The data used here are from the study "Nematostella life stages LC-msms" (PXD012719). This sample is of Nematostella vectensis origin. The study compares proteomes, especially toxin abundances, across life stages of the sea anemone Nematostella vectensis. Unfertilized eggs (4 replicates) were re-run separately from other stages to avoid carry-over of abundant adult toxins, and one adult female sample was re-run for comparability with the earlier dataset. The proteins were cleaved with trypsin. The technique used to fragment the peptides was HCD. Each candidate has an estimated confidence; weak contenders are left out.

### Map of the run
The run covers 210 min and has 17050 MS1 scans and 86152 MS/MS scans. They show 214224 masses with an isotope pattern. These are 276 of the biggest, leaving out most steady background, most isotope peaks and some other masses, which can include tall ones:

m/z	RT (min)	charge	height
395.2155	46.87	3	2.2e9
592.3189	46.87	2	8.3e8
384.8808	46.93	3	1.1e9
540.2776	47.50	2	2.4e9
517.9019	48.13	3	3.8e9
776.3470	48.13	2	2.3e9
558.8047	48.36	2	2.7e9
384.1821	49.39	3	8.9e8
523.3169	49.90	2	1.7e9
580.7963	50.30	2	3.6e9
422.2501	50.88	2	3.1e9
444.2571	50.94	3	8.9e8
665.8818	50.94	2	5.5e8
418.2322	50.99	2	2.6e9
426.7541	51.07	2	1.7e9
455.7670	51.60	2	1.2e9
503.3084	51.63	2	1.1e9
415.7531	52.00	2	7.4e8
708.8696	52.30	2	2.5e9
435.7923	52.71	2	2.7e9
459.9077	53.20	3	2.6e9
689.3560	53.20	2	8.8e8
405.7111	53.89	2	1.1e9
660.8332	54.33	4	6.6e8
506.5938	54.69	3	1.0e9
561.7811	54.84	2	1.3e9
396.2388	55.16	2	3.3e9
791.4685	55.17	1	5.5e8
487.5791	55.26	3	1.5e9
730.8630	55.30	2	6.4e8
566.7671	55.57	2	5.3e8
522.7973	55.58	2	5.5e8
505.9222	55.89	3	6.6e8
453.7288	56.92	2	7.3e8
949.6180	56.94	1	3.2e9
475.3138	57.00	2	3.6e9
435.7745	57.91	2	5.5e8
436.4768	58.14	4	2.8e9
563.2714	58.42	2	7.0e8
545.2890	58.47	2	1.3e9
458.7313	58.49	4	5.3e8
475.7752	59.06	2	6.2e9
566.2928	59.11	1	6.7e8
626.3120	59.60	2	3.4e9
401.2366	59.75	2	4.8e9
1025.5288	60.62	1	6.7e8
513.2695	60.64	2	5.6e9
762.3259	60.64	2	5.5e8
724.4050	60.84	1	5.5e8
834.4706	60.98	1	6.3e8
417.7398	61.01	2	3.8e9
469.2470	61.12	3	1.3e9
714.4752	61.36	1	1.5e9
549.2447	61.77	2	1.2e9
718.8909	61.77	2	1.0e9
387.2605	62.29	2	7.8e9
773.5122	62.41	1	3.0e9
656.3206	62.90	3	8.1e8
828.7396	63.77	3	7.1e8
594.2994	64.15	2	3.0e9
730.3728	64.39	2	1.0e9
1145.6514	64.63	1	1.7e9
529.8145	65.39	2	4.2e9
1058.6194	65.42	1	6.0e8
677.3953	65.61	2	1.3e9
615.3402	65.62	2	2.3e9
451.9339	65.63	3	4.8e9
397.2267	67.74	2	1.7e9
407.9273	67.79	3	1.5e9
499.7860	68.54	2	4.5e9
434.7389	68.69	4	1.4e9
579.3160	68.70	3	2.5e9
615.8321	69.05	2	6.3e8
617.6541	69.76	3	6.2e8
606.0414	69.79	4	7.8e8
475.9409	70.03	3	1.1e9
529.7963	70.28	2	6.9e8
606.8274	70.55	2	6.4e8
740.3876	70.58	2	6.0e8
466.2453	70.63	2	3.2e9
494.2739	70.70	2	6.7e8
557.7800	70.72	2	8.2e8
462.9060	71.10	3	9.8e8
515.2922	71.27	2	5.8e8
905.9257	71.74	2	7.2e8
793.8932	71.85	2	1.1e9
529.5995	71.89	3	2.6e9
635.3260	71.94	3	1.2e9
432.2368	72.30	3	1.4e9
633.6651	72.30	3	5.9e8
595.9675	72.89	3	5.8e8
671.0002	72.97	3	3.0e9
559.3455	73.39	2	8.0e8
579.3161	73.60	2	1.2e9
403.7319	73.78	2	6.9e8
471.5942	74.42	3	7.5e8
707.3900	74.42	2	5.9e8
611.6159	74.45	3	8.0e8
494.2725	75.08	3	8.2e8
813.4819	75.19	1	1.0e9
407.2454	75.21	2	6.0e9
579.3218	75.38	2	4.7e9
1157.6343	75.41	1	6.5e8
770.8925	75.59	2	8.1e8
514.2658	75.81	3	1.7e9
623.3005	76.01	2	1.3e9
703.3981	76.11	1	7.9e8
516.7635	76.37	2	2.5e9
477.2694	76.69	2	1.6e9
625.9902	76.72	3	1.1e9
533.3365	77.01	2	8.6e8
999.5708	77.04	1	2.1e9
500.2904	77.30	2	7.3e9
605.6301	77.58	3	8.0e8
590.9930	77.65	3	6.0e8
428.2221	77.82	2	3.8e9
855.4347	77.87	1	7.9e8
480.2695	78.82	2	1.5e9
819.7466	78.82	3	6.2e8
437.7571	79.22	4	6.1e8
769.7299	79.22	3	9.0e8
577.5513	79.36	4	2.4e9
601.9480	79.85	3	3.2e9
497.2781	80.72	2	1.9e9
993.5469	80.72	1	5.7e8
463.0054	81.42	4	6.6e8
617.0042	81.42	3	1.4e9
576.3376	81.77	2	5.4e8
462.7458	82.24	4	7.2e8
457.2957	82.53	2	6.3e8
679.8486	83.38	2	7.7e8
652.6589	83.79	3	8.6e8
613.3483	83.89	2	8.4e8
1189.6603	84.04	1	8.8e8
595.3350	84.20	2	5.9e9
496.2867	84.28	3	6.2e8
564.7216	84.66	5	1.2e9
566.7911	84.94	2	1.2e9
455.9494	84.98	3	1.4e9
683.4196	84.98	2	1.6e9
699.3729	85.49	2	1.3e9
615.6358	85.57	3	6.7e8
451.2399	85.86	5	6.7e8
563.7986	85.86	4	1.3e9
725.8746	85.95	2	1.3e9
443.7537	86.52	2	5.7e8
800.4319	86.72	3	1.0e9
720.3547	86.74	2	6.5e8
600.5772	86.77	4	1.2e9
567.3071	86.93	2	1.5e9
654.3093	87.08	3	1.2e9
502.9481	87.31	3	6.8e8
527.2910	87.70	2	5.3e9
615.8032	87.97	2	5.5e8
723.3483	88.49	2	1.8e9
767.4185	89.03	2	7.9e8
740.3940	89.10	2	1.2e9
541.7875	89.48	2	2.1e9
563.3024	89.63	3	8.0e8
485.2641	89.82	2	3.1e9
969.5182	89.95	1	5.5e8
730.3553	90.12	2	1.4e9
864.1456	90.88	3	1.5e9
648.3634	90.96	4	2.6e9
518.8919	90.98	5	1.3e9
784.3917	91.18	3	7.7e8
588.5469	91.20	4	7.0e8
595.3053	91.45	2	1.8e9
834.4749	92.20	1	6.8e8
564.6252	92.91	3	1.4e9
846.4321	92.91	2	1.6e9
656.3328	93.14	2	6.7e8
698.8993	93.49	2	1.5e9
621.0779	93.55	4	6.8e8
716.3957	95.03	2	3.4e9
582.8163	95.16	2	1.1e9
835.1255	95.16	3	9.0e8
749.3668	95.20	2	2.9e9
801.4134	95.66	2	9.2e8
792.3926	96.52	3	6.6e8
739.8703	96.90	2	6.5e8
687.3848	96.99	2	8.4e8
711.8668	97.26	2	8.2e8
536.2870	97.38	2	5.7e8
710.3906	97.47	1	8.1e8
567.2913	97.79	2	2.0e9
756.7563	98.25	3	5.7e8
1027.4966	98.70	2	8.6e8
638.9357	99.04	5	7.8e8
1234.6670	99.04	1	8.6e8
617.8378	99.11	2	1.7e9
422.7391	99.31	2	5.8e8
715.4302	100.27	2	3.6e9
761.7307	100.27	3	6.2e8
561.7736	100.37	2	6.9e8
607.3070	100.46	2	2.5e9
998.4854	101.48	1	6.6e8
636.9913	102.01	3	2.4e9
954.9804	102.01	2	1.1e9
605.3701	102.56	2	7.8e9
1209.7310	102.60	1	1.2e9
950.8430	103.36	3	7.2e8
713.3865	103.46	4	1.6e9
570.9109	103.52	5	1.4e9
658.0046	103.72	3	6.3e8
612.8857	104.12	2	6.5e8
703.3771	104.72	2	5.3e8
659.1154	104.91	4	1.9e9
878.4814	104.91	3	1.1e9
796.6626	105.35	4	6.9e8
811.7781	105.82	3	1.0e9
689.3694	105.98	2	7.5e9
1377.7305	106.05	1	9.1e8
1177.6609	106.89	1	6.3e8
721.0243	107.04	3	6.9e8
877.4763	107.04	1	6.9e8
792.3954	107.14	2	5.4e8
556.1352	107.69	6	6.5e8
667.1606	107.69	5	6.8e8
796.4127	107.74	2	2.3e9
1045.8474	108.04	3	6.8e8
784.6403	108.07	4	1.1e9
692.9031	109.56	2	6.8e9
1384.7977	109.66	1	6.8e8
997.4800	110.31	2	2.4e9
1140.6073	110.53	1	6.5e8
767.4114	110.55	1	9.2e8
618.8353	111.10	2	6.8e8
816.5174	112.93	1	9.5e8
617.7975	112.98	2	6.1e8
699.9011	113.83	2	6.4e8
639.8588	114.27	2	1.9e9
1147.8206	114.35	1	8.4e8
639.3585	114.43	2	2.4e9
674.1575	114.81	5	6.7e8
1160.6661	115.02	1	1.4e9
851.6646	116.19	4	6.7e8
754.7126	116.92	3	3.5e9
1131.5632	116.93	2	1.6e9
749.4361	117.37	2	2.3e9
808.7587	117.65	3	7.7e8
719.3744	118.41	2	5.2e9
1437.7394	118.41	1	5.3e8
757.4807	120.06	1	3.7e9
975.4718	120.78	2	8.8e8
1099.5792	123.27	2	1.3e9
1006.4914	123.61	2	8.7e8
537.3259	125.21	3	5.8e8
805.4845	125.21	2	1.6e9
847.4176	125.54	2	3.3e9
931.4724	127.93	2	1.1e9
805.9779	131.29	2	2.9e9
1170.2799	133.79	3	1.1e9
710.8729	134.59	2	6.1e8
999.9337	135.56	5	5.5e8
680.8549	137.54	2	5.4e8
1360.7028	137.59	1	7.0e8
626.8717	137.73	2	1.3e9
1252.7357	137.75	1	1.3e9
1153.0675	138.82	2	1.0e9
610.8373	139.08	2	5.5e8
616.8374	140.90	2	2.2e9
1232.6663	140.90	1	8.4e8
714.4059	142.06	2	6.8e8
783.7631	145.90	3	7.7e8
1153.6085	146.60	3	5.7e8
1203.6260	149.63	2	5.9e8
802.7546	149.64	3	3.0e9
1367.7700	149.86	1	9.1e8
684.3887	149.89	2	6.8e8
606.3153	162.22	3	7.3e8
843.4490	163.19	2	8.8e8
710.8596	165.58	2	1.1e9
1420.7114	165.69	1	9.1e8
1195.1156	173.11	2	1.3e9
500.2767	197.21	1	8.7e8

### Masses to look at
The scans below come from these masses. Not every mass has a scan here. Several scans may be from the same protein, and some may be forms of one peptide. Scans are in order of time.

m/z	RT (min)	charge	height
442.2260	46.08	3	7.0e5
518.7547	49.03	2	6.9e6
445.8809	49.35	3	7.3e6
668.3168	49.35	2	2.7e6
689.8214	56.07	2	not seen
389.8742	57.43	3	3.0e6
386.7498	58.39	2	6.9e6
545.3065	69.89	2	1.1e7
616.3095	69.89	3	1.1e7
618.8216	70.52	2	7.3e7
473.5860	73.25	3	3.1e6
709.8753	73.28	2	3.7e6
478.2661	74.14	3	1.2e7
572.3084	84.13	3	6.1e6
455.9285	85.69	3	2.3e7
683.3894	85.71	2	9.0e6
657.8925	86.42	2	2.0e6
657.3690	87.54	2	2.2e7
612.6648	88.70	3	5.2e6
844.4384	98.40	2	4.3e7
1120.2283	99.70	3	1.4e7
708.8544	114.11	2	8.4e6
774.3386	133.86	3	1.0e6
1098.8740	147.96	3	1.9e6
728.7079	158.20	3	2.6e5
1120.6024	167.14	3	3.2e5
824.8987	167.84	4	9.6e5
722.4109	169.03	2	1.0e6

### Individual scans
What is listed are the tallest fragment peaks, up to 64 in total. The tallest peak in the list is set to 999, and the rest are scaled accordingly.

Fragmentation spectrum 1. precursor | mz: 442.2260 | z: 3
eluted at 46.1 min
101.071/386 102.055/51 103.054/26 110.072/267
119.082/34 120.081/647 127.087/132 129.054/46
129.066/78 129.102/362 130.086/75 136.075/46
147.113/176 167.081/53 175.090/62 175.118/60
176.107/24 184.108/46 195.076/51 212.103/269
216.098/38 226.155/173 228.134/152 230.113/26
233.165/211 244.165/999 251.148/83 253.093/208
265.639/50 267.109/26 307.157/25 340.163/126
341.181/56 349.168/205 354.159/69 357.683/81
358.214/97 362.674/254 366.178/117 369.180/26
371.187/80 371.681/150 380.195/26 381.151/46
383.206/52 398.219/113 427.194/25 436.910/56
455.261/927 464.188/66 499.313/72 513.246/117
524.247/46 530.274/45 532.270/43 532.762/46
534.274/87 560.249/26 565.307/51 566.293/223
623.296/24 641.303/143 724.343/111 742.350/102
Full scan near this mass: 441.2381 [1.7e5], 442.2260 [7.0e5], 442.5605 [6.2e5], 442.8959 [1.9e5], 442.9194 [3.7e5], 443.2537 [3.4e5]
ID: FIHDQTQPNPK
Certainty: 0.99
From: Citrate transport protein (NEMVEDRAFT_v1g237474, A7SSE4)
Assignments:
101.071	imm. Q
110.072	imm. H
120.081	imm. F
129.102	y1-H2O+
130.086	y1-NH3+
147.113	y1+
184.108	int. PN-CO
212.103	int. PN
226.155	y2-H2O+
228.134	y4++
230.113	int. QT
233.165	a2+
244.165	y2+
251.148	int. IH
253.093	int. HD
340.163	int. QPN
341.181	y3-NH3+
362.674	b6-H2O++
366.178	int. IHD
371.681	b6++
381.151	int. HDQ
398.219	b3+
427.194	b7-NH3++
455.261	y4+
513.246	b4+
524.247	y9-NH3++
532.762	y9++
566.293	y5-NH3+
623.296	b5-H2O+
641.303	b5+
724.343	b6-H2O+
742.350	b6+

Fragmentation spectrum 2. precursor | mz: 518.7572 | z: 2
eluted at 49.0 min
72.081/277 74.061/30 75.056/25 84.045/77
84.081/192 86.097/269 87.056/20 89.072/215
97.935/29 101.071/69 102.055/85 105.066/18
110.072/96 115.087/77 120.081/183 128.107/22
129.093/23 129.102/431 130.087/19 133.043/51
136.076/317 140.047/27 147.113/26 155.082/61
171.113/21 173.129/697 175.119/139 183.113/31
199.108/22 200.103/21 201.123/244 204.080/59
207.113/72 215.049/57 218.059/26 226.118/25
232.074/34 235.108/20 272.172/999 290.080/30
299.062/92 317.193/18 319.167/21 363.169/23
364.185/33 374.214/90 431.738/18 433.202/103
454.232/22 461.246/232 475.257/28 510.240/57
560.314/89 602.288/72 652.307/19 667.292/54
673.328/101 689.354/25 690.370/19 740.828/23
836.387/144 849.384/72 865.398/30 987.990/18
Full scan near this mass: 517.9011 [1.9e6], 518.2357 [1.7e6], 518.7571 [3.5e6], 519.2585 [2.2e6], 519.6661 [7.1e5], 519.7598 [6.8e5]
ID: SIYAQSDPR
Certainty: 0.98
From: Gamma-glutamyltransferase (NEMVEDRAFT_v1g112072, A7SBB1)
Assignments:
84.045	imm. Q-NH3
86.097	imm. L/I
101.071	imm. Q
136.076	imm. Y
173.129	a2+
175.119	y1+
183.113	b2-H2O+
200.103	int. AQ
201.123	b2+
207.113	int. YA-CO
235.108	int. YA
272.172	y2+
363.169	int. YAQ
364.185	b3+
510.240	precursor-NH3++
602.288	y5+
673.328	y6+
836.387	y7+
Apparently also in the isolation window: AC(+57.02)EDKVC(+57.02)EVSGAAR (3+, m/z 517.90): b2+ 232.074, y3+ 317.193, y4+ 374.214, y5+ 461.246, y6+ 560.314, y7+ 689.354, y8+ 849.384

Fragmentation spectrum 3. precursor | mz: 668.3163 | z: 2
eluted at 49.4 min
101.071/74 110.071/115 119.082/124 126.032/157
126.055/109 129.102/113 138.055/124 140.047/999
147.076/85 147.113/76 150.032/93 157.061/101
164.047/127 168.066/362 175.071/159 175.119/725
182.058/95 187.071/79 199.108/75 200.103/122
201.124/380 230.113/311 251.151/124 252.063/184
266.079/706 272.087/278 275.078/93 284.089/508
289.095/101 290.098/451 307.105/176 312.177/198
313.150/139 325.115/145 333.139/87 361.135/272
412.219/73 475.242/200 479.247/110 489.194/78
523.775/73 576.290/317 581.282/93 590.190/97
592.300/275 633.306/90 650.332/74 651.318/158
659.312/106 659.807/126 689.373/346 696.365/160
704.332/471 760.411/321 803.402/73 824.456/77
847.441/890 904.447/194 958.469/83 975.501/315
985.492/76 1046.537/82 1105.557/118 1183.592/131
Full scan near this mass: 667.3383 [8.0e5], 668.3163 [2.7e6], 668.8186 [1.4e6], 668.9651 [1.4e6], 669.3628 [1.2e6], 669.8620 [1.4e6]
ID: SSDAQSALTYHR
Certainty: 0.99
From: Gamma-glutamyltransferase (NEMVEDRAFT_v1g112072, A7SBB1)
Assignments:
101.071	imm. Q
110.071	imm. H
147.076	a2+
157.061	b2-H2O+
175.071	b2+
175.119	y1+
187.071	int. DA
200.103	int. AQ
272.087	b3-H2O+
290.098	b3+
312.177	y2+
333.139	a4+
361.135	b4+
475.242	y3+
479.247	y8-H2O++
489.194	b5+
523.775	y9++
576.290	y4+
581.282	y10++
659.312	precursor-H2O++
659.807	precursor-NH3++
689.373	y5+
760.411	y6+
847.441	y7+
958.469	y8-NH3+
975.501	y8+
1046.537	y9+

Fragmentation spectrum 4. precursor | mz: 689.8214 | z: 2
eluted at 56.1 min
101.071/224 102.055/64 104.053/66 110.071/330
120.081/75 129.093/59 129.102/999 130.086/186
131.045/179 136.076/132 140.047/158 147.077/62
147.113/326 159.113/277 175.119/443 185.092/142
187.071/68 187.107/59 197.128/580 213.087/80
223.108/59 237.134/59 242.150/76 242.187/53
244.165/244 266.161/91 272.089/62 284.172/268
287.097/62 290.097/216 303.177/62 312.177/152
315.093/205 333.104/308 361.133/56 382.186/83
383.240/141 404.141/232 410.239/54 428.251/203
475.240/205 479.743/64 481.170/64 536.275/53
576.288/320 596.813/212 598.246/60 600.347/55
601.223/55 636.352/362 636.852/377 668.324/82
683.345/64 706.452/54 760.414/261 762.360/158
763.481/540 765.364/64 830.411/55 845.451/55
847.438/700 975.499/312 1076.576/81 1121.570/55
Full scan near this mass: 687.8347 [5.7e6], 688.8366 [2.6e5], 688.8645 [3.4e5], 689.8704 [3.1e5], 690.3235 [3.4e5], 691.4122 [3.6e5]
Against scan 3, this peptide measures about 43.01 Da heavier. Shared peaks include scan 3's y1+, y2+, y3+, y4+, y6+, y7+ and y8+. Moved by the same mass: scan 3's b3+ to 333.104, b4+ to 404.141.
ID: (+43.01)-SSDAQSALTYHR
Certainty: 0.85
From: Gamma-glutamyltransferase (NEMVEDRAFT_v1g112072, A7SBB1)
Assignments:
101.071	imm. Q
110.071	imm. H
131.045	b1+
136.076	imm. Y
175.119	y1+
312.177	y2+
315.093	b3-H2O+
333.104	b3+
404.141	b4+
475.240	y3+
479.743	y8-NH3++
576.288	y4+
601.223	b6-H2O+
760.414	y6+
830.411	y7-NH3+
847.438	y7+
975.499	y8+

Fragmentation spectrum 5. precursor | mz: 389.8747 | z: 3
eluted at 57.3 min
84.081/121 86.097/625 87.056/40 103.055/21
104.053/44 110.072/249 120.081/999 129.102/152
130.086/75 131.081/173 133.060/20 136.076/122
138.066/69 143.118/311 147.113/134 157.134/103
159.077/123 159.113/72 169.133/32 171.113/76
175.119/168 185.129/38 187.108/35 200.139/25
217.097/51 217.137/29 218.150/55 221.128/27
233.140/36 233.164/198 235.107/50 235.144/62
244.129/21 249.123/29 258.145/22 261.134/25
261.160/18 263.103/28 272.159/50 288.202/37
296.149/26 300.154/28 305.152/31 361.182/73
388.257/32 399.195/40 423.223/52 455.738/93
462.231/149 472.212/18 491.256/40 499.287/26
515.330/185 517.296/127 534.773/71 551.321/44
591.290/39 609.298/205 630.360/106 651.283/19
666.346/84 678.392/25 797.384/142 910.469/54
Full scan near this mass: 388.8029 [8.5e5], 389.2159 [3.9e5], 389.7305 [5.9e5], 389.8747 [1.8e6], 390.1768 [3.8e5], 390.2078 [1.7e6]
ID: VSALMDKFEK
Certainty: 0.99
From: Charged multivesicular body protein 1b (NEMVEDRAFT_v1g226856, A7S5F7)
Assignments:
84.081	imm. K-NH3
86.097	imm. L/I
104.053	imm. M
120.081	imm. F
129.102	y1-H2O+
130.086	y1-NH3+
131.081	int. SA-CO
147.113	y1+
157.134	int. AL-CO
159.077	int. SA
159.113	a2+
185.129	int. AL
187.108	b2+
244.129	int. DK
258.145	b3+
272.159	int. SAL
399.195	y6++
423.223	y3+
455.738	y7++
491.256	y8++
534.773	y9++
551.321	y4+
666.346	y5+
797.384	y6+
910.469	y7+

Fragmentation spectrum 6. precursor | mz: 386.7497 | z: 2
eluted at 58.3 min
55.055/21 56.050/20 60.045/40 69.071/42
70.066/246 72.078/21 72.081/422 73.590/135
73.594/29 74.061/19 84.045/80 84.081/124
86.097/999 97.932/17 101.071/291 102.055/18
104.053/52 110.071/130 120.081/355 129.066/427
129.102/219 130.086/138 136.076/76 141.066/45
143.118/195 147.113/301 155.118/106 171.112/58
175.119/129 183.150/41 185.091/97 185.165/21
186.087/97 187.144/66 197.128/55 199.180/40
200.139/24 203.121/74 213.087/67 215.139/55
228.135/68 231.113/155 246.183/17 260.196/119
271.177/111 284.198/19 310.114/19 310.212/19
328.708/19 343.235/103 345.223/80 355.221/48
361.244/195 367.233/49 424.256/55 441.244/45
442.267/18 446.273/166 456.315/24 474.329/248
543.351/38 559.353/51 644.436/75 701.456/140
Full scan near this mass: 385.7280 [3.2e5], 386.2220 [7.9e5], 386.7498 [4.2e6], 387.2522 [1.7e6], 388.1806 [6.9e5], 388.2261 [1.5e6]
ID: AGGIITLK
Certainty: 0.99
From: Gamma-glutamyltransferase (NEMVEDRAFT_v1g112072, A7SBB1)
Assignments:
74.061	imm. T
84.081	imm. K-NH3
86.097	imm. L/I
101.071	a2+
129.066	b2+
129.102	y1-H2O+
130.086	y1-NH3+
143.118	int. GI-CO
147.113	y1+
171.112	int. GI
186.087	b3+
187.144	int. IT-CO
197.128	int. IT-H2O
215.139	int. IT
228.135	int. GGI
260.196	y2+
284.198	int. GII
343.235	y3-H2O+
361.244	y3+
456.315	y4-H2O+
474.329	y4+
644.436	y6+
701.456	y7+

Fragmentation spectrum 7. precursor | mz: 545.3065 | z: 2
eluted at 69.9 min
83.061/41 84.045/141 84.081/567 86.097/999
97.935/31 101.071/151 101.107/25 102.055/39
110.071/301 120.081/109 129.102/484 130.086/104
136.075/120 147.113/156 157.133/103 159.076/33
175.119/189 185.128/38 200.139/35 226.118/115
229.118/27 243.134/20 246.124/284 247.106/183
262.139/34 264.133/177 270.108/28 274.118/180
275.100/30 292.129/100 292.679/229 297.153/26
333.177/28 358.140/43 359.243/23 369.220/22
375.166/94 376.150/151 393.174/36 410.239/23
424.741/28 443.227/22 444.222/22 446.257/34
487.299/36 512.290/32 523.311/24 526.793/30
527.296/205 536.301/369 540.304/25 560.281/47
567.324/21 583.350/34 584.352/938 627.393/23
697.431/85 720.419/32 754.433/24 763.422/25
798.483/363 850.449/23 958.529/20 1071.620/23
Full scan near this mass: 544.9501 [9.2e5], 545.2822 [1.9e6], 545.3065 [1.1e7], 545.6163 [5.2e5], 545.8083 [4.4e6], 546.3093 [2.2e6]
ID: QYTLPQAIR
Certainty: 0.99
From: Gamma-glutamyltransferase (NEMVEDRAFT_v1g112072, A7SBB1)
Assignments:
84.045	imm. Q-NH3
86.097	imm. L/I
101.071	a1+
136.075	imm. Y
157.133	int. AI-CO
175.119	y1+
185.128	int. AI
226.118	int. PQ
264.133	a2+
274.118	b2-H2O+
275.100	b2-NH3+
292.129	b2+
292.679	y5++
297.153	int. PQA
359.243	y3+
375.166	b3-H2O+
376.150	b3-NH3+
393.174	b3+
410.239	int. LPQA
487.299	y4+
536.301	precursor-H2O++
567.324	y5-NH3+
584.352	y5+
697.431	y6+
798.483	y7+

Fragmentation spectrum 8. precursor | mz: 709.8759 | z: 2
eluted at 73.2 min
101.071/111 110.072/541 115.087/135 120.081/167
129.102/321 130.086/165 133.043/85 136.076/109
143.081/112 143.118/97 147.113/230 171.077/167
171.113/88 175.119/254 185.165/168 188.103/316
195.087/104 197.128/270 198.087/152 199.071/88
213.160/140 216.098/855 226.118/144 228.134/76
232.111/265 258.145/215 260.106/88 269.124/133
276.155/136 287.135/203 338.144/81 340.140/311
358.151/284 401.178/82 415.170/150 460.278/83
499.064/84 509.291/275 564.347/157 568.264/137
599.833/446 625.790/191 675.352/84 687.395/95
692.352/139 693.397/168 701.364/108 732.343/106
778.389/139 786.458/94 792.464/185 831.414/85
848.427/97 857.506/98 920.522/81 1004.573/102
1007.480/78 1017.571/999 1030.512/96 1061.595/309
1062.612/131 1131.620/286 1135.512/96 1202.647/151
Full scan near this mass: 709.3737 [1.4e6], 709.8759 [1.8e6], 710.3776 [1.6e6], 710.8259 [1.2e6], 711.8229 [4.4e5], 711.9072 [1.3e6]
ID: GYHGFAVVQAIEK
Certainty: 0.99
From: Gamma-glutamyltransferase (NEMVEDRAFT_v1g112072, A7SBB1)
Assignments:
101.071	imm. Q
110.072	imm. H
120.081	imm. F
129.102	y1-H2O+
130.086	y1-NH3+
136.076	imm. Y
147.113	y1+
258.145	y2-H2O+
276.155	y2+
340.140	b3-H2O+
358.151	b3+
415.170	b4+
460.278	y4+
599.833	y11++
687.395	y6+
701.364	precursor-NH3++
732.343	b7+
786.458	y7+
831.414	b8+
857.506	y8+
1004.573	y9+
1030.512	b10+
1061.595	y10+

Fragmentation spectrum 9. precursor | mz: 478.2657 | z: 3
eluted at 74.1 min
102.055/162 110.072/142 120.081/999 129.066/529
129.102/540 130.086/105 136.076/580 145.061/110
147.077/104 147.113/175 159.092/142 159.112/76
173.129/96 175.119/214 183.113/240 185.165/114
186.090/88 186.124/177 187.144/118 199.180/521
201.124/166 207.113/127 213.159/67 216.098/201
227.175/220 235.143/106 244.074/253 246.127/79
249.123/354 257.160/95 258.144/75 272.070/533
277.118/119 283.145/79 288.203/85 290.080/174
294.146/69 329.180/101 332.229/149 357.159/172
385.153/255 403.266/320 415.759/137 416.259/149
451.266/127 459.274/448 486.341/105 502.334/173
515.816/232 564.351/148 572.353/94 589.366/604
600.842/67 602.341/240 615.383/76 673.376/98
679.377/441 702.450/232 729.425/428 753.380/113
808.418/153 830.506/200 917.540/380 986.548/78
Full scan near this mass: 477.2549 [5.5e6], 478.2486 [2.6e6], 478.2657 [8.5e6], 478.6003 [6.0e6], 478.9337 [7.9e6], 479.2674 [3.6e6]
ID: EC(+57.02)ILSGALSVAGKK
Certainty: 0.99
From: Rab GDP dissociation inhibitor (NEMVEDRAFT_v1g163393, A7RW44)
Assignments:
102.055	a1+
129.102	y1-H2O+
130.086	y1-NH3+
147.113	y1+
216.098	int. SGA
257.160	int. AGK
258.144	int. LSG
272.070	b2-H2O+
290.080	b2+
329.180	int. LSGA
332.229	y3+
385.153	b3-H2O+
403.266	y4+
415.759	y9++
459.274	y10++
502.334	y5+
515.816	y11++
572.353	y12++
589.366	y6+
702.450	y7+
830.506	y9+
917.540	y10+

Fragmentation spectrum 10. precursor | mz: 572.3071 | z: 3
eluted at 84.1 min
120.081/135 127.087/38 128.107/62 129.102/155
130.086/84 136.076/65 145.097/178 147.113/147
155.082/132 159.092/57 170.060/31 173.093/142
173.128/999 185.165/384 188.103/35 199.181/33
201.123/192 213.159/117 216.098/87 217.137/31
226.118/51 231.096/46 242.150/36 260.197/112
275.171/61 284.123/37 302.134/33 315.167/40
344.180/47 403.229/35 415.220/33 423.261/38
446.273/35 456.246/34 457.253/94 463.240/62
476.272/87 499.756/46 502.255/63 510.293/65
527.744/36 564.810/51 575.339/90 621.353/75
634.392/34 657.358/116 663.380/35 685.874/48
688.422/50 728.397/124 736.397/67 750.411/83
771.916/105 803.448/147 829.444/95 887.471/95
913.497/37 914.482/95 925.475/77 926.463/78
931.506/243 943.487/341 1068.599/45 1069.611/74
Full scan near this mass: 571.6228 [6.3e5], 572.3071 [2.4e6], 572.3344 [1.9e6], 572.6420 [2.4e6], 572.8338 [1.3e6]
ID: ATATELLQHSFIQGAK
Certainty: 0.99
From: non-specific serine/threonine protein kinase (NEMVEDRAFT_v1g241948, A7S0A9)
Assignments:
120.081	imm. F
129.102	y1-H2O+
130.086	y1-NH3+
145.097	a2+
147.113	y1+
155.082	b2-H2O+
173.093	b2+
201.123	y2-NH3+
226.118	b3-H2O+
275.171	y3+
284.123	int. ATE-H2O
302.134	int. ATE
344.180	int. TEL
403.229	y4+
415.220	int. ATEL
499.756	y9-NH3++
564.810	y10++
621.353	y11++
663.380	y6+
685.874	y12++
736.397	y13++
750.411	y7+
771.916	y14++
887.471	y8+

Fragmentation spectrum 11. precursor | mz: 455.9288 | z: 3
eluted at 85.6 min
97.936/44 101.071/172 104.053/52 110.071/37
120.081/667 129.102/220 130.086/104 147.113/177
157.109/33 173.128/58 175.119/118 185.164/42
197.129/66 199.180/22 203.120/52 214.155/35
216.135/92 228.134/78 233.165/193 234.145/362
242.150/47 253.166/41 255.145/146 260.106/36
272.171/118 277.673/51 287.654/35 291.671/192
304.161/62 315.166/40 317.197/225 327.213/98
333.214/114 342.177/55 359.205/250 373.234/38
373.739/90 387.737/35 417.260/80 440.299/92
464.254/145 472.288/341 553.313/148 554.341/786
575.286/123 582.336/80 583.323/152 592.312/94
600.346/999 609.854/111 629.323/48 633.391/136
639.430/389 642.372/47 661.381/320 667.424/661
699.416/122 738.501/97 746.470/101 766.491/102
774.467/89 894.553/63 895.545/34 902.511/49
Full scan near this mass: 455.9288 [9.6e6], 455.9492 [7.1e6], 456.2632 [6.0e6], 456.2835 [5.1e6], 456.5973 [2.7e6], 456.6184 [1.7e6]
ID: FIRPFLQMVSK
Certainty: 0.99
From: PCI domain-containing protein (NEMVEDRAFT_v1g219029, A7SXG5)
Assignments:
101.071	imm. Q
104.053	imm. M
120.081	imm. F
129.102	y1-H2O+
130.086	y1-NH3+
147.113	y1+
216.135	y2-H2O+
233.165	a2+
234.145	y2+
287.654	y5-H2O++
333.214	y3+
387.737	b6++
417.260	b3+
464.254	y4+
553.313	y9++
575.286	y5-NH3+
592.312	y5+
609.854	y10++
633.391	a5+
661.381	b5+
746.470	a6+
774.467	b6+

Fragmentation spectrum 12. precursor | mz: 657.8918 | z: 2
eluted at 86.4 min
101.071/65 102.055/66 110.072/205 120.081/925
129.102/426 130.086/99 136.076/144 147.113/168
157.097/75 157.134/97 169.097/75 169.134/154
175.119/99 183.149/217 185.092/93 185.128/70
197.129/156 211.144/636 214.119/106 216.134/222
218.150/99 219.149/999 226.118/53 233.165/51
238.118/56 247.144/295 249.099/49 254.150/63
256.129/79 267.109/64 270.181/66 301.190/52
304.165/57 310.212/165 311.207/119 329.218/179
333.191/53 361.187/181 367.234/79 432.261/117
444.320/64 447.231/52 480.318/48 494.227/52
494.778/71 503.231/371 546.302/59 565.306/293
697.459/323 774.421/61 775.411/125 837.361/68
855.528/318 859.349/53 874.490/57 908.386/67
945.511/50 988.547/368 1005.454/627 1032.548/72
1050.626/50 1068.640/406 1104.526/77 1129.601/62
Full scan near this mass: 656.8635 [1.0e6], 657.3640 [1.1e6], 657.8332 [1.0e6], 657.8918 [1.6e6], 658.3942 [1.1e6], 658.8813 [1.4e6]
ID: FVGGVGTPGVLIAK
Certainty: 0.99
From: Aminotransferase class V domain-containing protein (NEMVEDRAFT_v1g121164, A7SK32)
Assignments:
120.081	imm. F
129.102	y1-H2O+
130.086	y1-NH3+
147.113	y1+
214.119	int. VGG
218.150	y2+
219.149	a2+
238.118	int. GTP-H2O
247.144	b2+
254.150	int. PGV
256.129	int. GTP
270.181	int. GVL
304.165	b3+
333.191	a4+
361.187	b4+
367.234	int. PGVL
444.320	y4+
480.318	int. PGVLI
697.459	y7+
855.528	y9+
1050.626	y12-H2O+
1068.640	y12+
Apparently also in the isolation window: LPVPALDDTMDK (2+, m/z 657.84): b2+ 211.144, b3+ 310.212, y4+ 494.227, y7+ 837.361, y9+ 1005.454, y10+ 1104.526

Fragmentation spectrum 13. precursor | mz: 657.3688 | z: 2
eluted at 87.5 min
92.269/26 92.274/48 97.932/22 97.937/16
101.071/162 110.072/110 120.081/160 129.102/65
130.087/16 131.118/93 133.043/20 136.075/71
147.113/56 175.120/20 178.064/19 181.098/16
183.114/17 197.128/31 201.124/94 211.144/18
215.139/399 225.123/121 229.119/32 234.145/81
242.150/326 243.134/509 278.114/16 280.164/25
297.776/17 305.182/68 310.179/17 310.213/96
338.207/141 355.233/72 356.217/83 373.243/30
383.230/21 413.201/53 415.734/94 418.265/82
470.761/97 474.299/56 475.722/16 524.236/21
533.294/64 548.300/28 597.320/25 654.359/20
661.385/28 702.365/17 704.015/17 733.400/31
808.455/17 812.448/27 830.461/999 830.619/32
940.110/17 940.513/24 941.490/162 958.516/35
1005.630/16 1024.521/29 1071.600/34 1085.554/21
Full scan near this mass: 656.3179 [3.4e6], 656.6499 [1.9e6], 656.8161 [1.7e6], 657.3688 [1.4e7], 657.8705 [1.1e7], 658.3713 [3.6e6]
ID: ELLQPSIDLASK
Certainty: 0.99
From: Gamma-glutamyltransferase (NEMVEDRAFT_v1g112072, A7SBB1)
Assignments:
101.071	imm. Q
129.102	y1-H2O+
130.087	y1-NH3+
147.113	y1+
183.114	int. SI-H2O
201.124	int. SI
215.139	a2+
225.123	b2-H2O+
229.119	int. ID
234.145	y2+
242.150	int. LQ
243.134	b2+
305.182	y3+
338.207	b3-H2O+
355.233	int. LLQ
356.217	b3+
413.201	int. PSID
415.734	y8++
418.265	y4+
470.761	y9-H2O++
533.294	y5+
597.320	int. PSIDLA
812.448	y8-H2O+
830.461	y8+
940.513	y9-H2O+
941.490	y9-NH3+
958.516	y9+
1071.600	y10+

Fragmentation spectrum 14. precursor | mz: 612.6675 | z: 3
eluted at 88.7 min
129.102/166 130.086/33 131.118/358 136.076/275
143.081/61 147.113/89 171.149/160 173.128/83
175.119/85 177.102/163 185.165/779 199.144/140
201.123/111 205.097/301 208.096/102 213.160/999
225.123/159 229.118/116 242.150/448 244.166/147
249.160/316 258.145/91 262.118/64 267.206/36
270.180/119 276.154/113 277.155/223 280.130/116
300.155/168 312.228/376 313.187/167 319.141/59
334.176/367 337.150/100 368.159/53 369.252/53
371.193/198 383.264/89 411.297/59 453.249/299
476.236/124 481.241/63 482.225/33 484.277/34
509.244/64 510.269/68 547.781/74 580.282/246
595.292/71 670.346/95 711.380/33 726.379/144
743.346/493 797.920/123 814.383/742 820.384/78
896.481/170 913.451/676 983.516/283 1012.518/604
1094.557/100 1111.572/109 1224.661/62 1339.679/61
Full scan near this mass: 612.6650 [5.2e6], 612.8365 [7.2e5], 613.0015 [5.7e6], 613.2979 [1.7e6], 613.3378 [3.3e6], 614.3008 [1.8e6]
ID: LQAALDLQSGILHAEEK
Certainty: 0.99
From: PCI domain-containing protein (NEMVEDRAFT_v1g219029, A7SXG5)
Assignments:
129.102	y1-H2O+
130.086	y1-NH3+
147.113	y1+
225.123	b2-NH3+
242.150	b2+
258.145	y2-H2O+
276.154	y2+
300.155	int. ALD
313.187	b3+
371.193	int. AALD
476.236	y4+
547.781	y10-NH3++
670.346	y12++
726.379	y6+
797.920	y15++
896.481	y8+
983.516	y9+
1094.557	y10-NH3+
1111.572	y10+
1224.661	y11+
1339.679	y12+
Apparently also in the isolation window: VIVVAYANYGR (2+, m/z 612.84): y1+ 175.119, b2+ 213.160, b3+ 312.228, b4+ 411.297, y4+ 509.244, y5+ 580.282, y6+ 743.346, y7+ 814.383, y8+ 913.451, y9+ 1012.518

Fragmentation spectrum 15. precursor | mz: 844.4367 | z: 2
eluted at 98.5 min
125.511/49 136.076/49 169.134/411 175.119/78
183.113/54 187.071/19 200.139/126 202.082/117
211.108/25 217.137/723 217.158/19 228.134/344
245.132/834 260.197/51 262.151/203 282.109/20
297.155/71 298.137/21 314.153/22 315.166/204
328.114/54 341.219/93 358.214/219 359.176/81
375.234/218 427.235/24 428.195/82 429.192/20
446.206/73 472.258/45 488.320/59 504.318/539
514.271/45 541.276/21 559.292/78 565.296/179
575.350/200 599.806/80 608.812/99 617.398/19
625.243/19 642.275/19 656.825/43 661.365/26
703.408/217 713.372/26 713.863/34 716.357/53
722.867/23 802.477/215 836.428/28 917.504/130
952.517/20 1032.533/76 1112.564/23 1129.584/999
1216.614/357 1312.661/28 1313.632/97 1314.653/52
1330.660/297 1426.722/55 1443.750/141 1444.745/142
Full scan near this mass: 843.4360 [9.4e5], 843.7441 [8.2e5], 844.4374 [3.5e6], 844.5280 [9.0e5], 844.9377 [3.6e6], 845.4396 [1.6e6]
ID: IMLNSPDDVQSIISR
Certainty: 0.99
From: PCI domain-containing protein (NEMVEDRAFT_v1g219029, A7SXG5)
Assignments:
175.119	y1+
200.139	int. LN-CO
202.082	int. NS
217.137	a2+
228.134	int. LN
245.132	b2+
262.151	y2+
297.155	int. LNS-H2O
315.166	int. LNS
328.114	int. PDD
358.214	b3+
359.176	int. MLN
375.234	y3+
446.206	int. MLNS
472.258	b4+
488.320	y4+
541.276	b5-H2O+
559.292	b5+
565.296	y10++
575.350	y5+
599.806	y11-H2O++
608.812	y11++
642.275	int. PDDVQS
656.825	y12-H2O++
703.408	y6+
713.372	y13-H2O++
713.863	y13-NH3++
802.477	y7+
917.504	y8+
1032.533	y9+
1112.564	y10-NH3+
1129.584	y10+
1216.614	y11+
1313.632	b12+
1330.660	y12+
1426.722	b13+
1443.750	y13+
1444.745	y13+ iso1

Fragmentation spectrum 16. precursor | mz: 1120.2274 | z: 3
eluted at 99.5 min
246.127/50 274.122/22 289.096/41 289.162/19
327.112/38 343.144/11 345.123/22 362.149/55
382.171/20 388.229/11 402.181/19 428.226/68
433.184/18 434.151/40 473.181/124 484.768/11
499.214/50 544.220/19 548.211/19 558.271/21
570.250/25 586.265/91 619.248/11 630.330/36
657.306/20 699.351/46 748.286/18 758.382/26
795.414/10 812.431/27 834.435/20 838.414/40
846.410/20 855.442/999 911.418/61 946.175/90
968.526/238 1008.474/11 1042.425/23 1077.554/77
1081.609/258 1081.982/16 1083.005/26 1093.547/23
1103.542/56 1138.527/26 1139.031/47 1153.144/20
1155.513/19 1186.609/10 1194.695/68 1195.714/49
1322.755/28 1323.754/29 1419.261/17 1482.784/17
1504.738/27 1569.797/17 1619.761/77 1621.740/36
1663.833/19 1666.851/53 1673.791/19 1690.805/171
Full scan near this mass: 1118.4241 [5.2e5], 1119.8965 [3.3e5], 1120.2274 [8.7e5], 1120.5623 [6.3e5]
ID: C(+57.02)IC(+57.02)LLNHPIPNTADAPSC(+57.02)QIIIPQNQVNR via the M+2 peak
Certainty: 0.99
From: Rab GDP dissociation inhibitor (NEMVEDRAFT_v1g163393, A7RW44)
Assignments:
246.127	a2+
274.122	b2+
289.096	int. C(+57.02)Q
289.162	y2+
327.112	int. PSC(+57.02)-H2O
345.123	int. PSC(+57.02)
388.229	y3+
402.181	int. C(+57.02)QI
428.226	y7++
434.151	b3+
473.181	int. PSC(+57.02)Q
484.768	y8++
499.214	int. PNTAD
570.250	int. PNTADA
586.265	int. PSC(+57.02)QI
630.330	y5+
699.351	int. PSC(+57.02)QII
758.382	y6+
838.414	y7-NH3+
855.442	y7+
911.418	b7+
968.526	y8+
1008.474	b8+
1081.609	y9+
1081.982	b19++
1103.542	b9-H2O+
1138.527	b20++
1139.031	b20++ iso1
1194.695	y10+
1322.755	y11+
1323.754	y11+ iso1
1482.784	y12+
1504.738	b13+
1569.797	y13+
1619.761	b14+
1666.851	y14+
1673.791	b15-NH3+
1690.805	b15+

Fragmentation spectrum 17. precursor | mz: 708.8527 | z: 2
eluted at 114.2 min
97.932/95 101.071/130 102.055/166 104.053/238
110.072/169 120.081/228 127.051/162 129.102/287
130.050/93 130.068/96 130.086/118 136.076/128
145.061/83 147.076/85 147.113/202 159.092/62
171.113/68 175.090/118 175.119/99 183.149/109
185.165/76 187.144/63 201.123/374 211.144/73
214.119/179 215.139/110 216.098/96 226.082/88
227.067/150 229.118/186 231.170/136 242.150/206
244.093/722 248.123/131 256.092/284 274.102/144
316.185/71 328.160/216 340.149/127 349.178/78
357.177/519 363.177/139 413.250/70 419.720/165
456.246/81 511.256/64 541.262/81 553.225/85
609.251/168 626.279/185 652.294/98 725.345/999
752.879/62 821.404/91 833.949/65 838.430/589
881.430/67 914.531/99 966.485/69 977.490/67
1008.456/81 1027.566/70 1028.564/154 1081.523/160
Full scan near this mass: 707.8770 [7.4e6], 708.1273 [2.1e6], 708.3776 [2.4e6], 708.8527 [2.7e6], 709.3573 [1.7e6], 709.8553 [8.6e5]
ID: none found

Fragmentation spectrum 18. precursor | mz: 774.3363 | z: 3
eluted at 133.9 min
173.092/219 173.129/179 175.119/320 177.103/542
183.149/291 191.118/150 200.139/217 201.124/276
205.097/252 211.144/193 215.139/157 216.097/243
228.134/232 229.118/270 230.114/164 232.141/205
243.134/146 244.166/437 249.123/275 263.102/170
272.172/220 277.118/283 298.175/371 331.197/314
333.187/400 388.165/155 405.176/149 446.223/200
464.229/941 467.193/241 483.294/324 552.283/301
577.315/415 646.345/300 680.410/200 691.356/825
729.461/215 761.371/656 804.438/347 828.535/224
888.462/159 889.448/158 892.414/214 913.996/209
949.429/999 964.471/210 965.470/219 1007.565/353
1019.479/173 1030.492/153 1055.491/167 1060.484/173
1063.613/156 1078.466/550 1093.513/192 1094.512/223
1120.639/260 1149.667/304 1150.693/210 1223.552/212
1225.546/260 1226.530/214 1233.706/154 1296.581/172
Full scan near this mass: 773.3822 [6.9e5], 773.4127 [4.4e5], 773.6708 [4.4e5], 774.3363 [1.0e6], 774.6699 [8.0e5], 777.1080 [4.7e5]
ID: TAYSYFYEAFEGMDSIDSPK
Certainty: 0.99
From: PCI domain-containing protein (NEMVEDRAFT_v1g219029, A7SXG5)
Assignments:
173.092	b2+
244.166	y2+
331.197	y3+
405.176	b4-H2O+
446.223	y4+
646.345	y6+
761.371	y7+
892.414	y8+
949.429	y9+
1078.466	y10+
1225.546	y11+
1296.581	y12+

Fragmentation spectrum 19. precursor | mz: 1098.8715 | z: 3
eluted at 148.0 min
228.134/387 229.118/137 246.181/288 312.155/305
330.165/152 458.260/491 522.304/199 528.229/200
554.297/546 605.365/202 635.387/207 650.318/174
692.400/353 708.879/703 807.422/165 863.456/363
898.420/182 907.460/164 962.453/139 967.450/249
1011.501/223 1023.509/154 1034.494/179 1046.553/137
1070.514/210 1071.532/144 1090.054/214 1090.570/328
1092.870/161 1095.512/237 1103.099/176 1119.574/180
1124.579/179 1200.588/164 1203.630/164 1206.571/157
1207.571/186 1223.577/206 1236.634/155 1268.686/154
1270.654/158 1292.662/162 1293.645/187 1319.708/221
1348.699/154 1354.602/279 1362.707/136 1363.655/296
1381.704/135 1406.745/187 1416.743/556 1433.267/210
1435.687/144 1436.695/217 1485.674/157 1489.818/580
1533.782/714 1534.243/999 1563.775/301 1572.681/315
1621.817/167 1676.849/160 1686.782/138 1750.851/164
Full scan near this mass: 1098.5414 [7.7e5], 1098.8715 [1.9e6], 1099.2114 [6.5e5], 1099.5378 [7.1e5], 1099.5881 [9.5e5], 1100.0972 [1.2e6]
ID: QVPVDTDLQEIIKEISMMQQC(+57.02)DSPYVVK via the M+1 peak
Certainty: 0.55
Other possibilities: Q(+0.98)VPVDTDLQEIIKEISMMQQC(+57.02)DSPYVVK, probability 0.20; QVPVDTDLQ(+0.98)EIIKEISMMQQC(+57.02)DSPYVVK, probability 0.05
From: non-specific serine/threonine protein kinase (NEMVEDRAFT_v1g241948, A7S0A9)
Assignments for the leading candidate:
228.134	b2+
246.181	y2+
605.365	y5+
692.400	y6+
807.422	y7+
967.450	y8+
1092.870	precursor-NH3+++
1095.512	y9+
1223.577	y10+
1354.602	y11+
1435.687	y24++
1485.674	y12+
1572.681	y13+

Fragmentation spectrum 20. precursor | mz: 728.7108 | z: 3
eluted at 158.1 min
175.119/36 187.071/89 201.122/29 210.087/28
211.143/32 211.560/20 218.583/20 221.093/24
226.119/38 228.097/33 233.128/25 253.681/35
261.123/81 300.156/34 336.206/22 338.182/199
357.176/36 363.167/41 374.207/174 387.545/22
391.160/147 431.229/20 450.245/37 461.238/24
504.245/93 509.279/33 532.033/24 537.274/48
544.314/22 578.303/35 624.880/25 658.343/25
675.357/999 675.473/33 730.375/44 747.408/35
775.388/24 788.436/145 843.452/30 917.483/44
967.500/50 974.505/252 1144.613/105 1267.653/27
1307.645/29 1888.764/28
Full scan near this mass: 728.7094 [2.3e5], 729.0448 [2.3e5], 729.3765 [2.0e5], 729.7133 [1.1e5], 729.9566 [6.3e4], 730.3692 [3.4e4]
ID: (+43.01)-SPYLYPLYGLGEIPQGFAR
Certainty: 0.90
From: Rab GDP dissociation inhibitor (NEMVEDRAFT_v1g163393, A7RW44)
Assignments:
175.119	y1+
187.071	int. GE
210.087	b2-H2O+
211.143	int. PL
221.093	int. YG
226.119	int. PQ
228.097	b2+
233.128	int. PY-CO
261.123	int. PY
300.156	int. LGE
338.182	y6++
357.176	int. GLGE
363.167	a3+
374.207	int. PYL
391.160	b3+
431.229	int. PLYG
450.245	y4+
504.245	b4+
537.274	int. PYLY
544.314	int. PLYGL
578.303	y5+
675.357	y6+
747.408	int. PYLYPL
788.436	y7+
917.483	y8+
974.505	y9+
1144.613	y11+

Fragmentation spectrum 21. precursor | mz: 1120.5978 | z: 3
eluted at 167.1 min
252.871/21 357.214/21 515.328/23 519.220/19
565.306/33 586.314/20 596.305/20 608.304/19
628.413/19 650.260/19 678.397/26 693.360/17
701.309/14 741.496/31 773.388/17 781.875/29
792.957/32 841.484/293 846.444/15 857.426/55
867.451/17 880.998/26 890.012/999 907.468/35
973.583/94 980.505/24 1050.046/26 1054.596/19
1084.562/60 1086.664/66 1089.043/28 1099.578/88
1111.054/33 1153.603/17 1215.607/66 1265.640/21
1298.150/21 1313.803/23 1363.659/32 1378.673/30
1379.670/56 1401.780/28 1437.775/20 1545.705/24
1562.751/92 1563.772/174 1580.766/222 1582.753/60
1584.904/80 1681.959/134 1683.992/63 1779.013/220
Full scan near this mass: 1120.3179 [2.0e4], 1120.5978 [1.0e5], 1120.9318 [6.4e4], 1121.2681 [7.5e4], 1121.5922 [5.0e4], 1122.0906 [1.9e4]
ID: KALASDVGDLNMYTTPPPSSGAVITMILNILR via the M+1 peak
Certainty: 0.90
From: Gamma-glutamyltransferase (NEMVEDRAFT_v1g112072, A7SBB1)
Assignments:
515.328	y4+
586.314	b6+
608.304	b12++
628.413	y5+
741.496	y6+
781.875	b15-H2O++
792.957	y15++
841.484	y16++
857.426	b9+
880.998	y17-H2O++
890.012	y17++
973.583	y8+
1084.562	b11+
1086.664	y9+
1215.607	b12+
1313.803	y12+
1378.673	b13+
1379.670	b13+ iso1
1562.751	b15-H2O+
1580.766	b15+
1584.904	y15+
1681.959	y16+
1779.013	y17+

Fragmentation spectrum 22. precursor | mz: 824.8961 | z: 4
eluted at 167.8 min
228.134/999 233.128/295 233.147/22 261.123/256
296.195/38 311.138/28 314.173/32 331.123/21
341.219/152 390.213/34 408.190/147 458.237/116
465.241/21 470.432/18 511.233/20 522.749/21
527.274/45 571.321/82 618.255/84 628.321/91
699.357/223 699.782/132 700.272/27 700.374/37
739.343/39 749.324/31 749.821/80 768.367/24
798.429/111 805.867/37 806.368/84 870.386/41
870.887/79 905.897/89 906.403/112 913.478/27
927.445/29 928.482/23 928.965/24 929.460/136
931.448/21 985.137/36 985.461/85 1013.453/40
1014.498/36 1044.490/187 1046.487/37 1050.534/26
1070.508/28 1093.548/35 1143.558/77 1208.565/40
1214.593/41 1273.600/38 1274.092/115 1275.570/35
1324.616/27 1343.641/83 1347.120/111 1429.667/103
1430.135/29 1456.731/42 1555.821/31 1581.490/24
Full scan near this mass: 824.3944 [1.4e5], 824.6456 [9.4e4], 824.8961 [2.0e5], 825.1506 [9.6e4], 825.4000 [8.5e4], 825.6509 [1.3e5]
ID: INLPYFMDDETVHYVLEAVDMVATHGWK via the M+3 peak
Certainty: 0.99
From: Aminotransferase class V domain-containing protein (NEMVEDRAFT_v1g121164, A7SK32)
Assignments:
228.134	b2+
233.128	int. PY-CO
261.123	int. PY
311.138	int. YF
314.173	int. LEA
341.219	b3+
390.213	y3+
408.190	int. PYF
465.241	y8++
522.749	y9++
527.274	y4+
628.321	y5+
699.357	y6+
798.429	y7+
929.460	y8+
985.137	y25+++
1044.490	y9+
1143.558	y10+
1214.593	y11+
1273.600	y22++
1274.092	y22++ iso1
1324.616	b23-H2O++
1343.641	y12+
1347.120	y23++
1456.731	y13+
1555.821	y14+

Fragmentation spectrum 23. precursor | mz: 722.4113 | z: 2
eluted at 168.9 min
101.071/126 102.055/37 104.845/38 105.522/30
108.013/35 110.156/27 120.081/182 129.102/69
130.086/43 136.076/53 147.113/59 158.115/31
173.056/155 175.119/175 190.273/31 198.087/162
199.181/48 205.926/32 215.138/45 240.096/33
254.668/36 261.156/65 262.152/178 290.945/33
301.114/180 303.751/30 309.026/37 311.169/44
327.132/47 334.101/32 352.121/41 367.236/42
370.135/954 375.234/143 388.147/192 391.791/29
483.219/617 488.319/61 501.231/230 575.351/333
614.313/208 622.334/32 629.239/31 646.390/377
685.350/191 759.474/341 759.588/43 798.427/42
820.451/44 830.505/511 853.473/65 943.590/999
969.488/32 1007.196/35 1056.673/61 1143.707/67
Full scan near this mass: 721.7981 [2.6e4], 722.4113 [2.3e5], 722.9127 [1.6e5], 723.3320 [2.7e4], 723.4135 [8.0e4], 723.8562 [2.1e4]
ID: (+43.01)-EQSILALASLLSR
Certainty: 0.90
From: PCI domain-containing protein (NEMVEDRAFT_v1g219029, A7SXG5)
Assignments:
101.071	imm. Q
102.055	imm. E
173.056	b1+
175.119	y1+
262.152	y2+
301.114	b2+
370.135	b3-H2O+
375.234	y3+
388.147	b3+
483.219	b4-H2O+
488.319	y4+
501.231	b4+
575.351	y5+
614.313	b5+
646.390	y6+
685.350	b6+
759.474	y7+
798.427	b7+
830.505	y8+
943.590	y9+
1056.673	y10+
1143.707	y11+

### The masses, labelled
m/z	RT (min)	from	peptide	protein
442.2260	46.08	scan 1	FIHDQTQPNPK	Citrate transport protein (A7SSE4)
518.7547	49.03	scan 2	SIYAQSDPR	Gamma-glutamyltransferase (A7SBB1)
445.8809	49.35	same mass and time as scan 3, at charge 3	SSDAQSALTYHR	Gamma-glutamyltransferase (A7SBB1)
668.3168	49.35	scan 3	SSDAQSALTYHR	Gamma-glutamyltransferase (A7SBB1)
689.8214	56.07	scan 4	(+43.01)-SSDAQSALTYHR	Gamma-glutamyltransferase (A7SBB1)
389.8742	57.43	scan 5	VSALMDKFEK	Charged multivesicular body protein 1b (A7S5F7)
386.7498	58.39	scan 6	AGGIITLK	Gamma-glutamyltransferase (A7SBB1)
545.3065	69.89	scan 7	QYTLPQAIR	Gamma-glutamyltransferase (A7SBB1)
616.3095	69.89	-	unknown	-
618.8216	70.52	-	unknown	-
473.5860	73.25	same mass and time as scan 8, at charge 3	GYHGFAVVQAIEK	Gamma-glutamyltransferase (A7SBB1)
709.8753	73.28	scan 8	GYHGFAVVQAIEK	Gamma-glutamyltransferase (A7SBB1)
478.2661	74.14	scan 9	EC(+57.02)ILSGALSVAGKK	Rab GDP dissociation inhibitor (A7RW44)
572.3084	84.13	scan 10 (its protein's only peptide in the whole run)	ATATELLQHSFIQGAK	non-specific serine/threonine protein kinase (A7S0A9) (rests on one peptide)
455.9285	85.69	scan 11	FIRPFLQMVSK	PCI domain-containing protein (A7SXG5)
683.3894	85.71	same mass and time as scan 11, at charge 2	FIRPFLQMVSK	PCI domain-containing protein (A7SXG5)
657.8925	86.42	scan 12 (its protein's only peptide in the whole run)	FVGGVGTPGVLIAK	Aminotransferase class V domain-containing protein (A7SK32) (rests on one peptide)
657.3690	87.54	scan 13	ELLQPSIDLASK	Gamma-glutamyltransferase (A7SBB1)
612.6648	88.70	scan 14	LQAALDLQSGILHAEEK	PCI domain-containing protein (A7SXG5)
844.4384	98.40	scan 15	IMLNSPDDVQSIISR	PCI domain-containing protein (A7SXG5)
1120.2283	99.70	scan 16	C(+57.02)IC(+57.02)LLNHPIPNTADAPSC(+57.02)QIIIPQNQVNR via the M+2 peak	Rab GDP dissociation inhibitor (A7RW44)
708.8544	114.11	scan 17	unknown	-
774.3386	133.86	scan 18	TAYSYFYEAFEGMDSIDSPK	PCI domain-containing protein (A7SXG5)
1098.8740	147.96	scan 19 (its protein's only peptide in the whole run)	QVPVDTDLQEIIKEISMMQQC(+57.02)DSPYVVK via the M+1 peak (modification uncertain)	non-specific serine/threonine protein kinase (A7S0A9) (rests on one peptide)
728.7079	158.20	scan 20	(+43.01)-SPYLYPLYGLGEIPQGFAR	Rab GDP dissociation inhibitor (A7RW44)
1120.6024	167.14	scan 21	KALASDVGDLNMYTTPPPSSGAVITMILNILR via the M+1 peak	Gamma-glutamyltransferase (A7SBB1)
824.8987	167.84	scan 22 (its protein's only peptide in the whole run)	INLPYFMDDETVHYVLEAVDMVATHGWK via the M+3 peak	Aminotransferase class V domain-containing protein (A7SK32) (rests on one peptide)
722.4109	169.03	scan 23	(+43.01)-EQSILALASLLSR	PCI domain-containing protein (A7SXG5)

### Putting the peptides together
- Scans 2, 3, 4, 6, 7, 8, 13 and 21: 7 peptides of Gamma-glutamyltransferase (NEMVEDRAFT_v1g112072, A7SBB1). These scans cover residues 113-124, 201-208, 219-250, 260-271, 484-492, 504-516 and 523-531 of its 539 residues.
- Scans 9, 16 and 20: 3 peptides of Rab GDP dissociation inhibitor (NEMVEDRAFT_v1g163393, A7RW44). These scans cover residues 16-29, 225-243 and 304-332 of its 446 residues.
- Scans 10 and 19: 2 peptides of non-specific serine/threonine protein kinase (NEMVEDRAFT_v1g241948, A7S0A9). These scans cover residues 54-81 and 264-279 of its 324 residues.
- Scans 11, 14, 15, 18 and 23: 5 peptides of PCI domain-containing protein (NEMVEDRAFT_v1g219029, A7SXG5). These scans cover residues 43-55, 68-78, 202-218, 222-241 and 254-268 of its 405 residues.
- Scans 12 and 22: 2 peptides of Aminotransferase class V domain-containing protein (NEMVEDRAFT_v1g121164, A7SK32). These scans cover residues 237-250 and 433-460 of its 465 residues.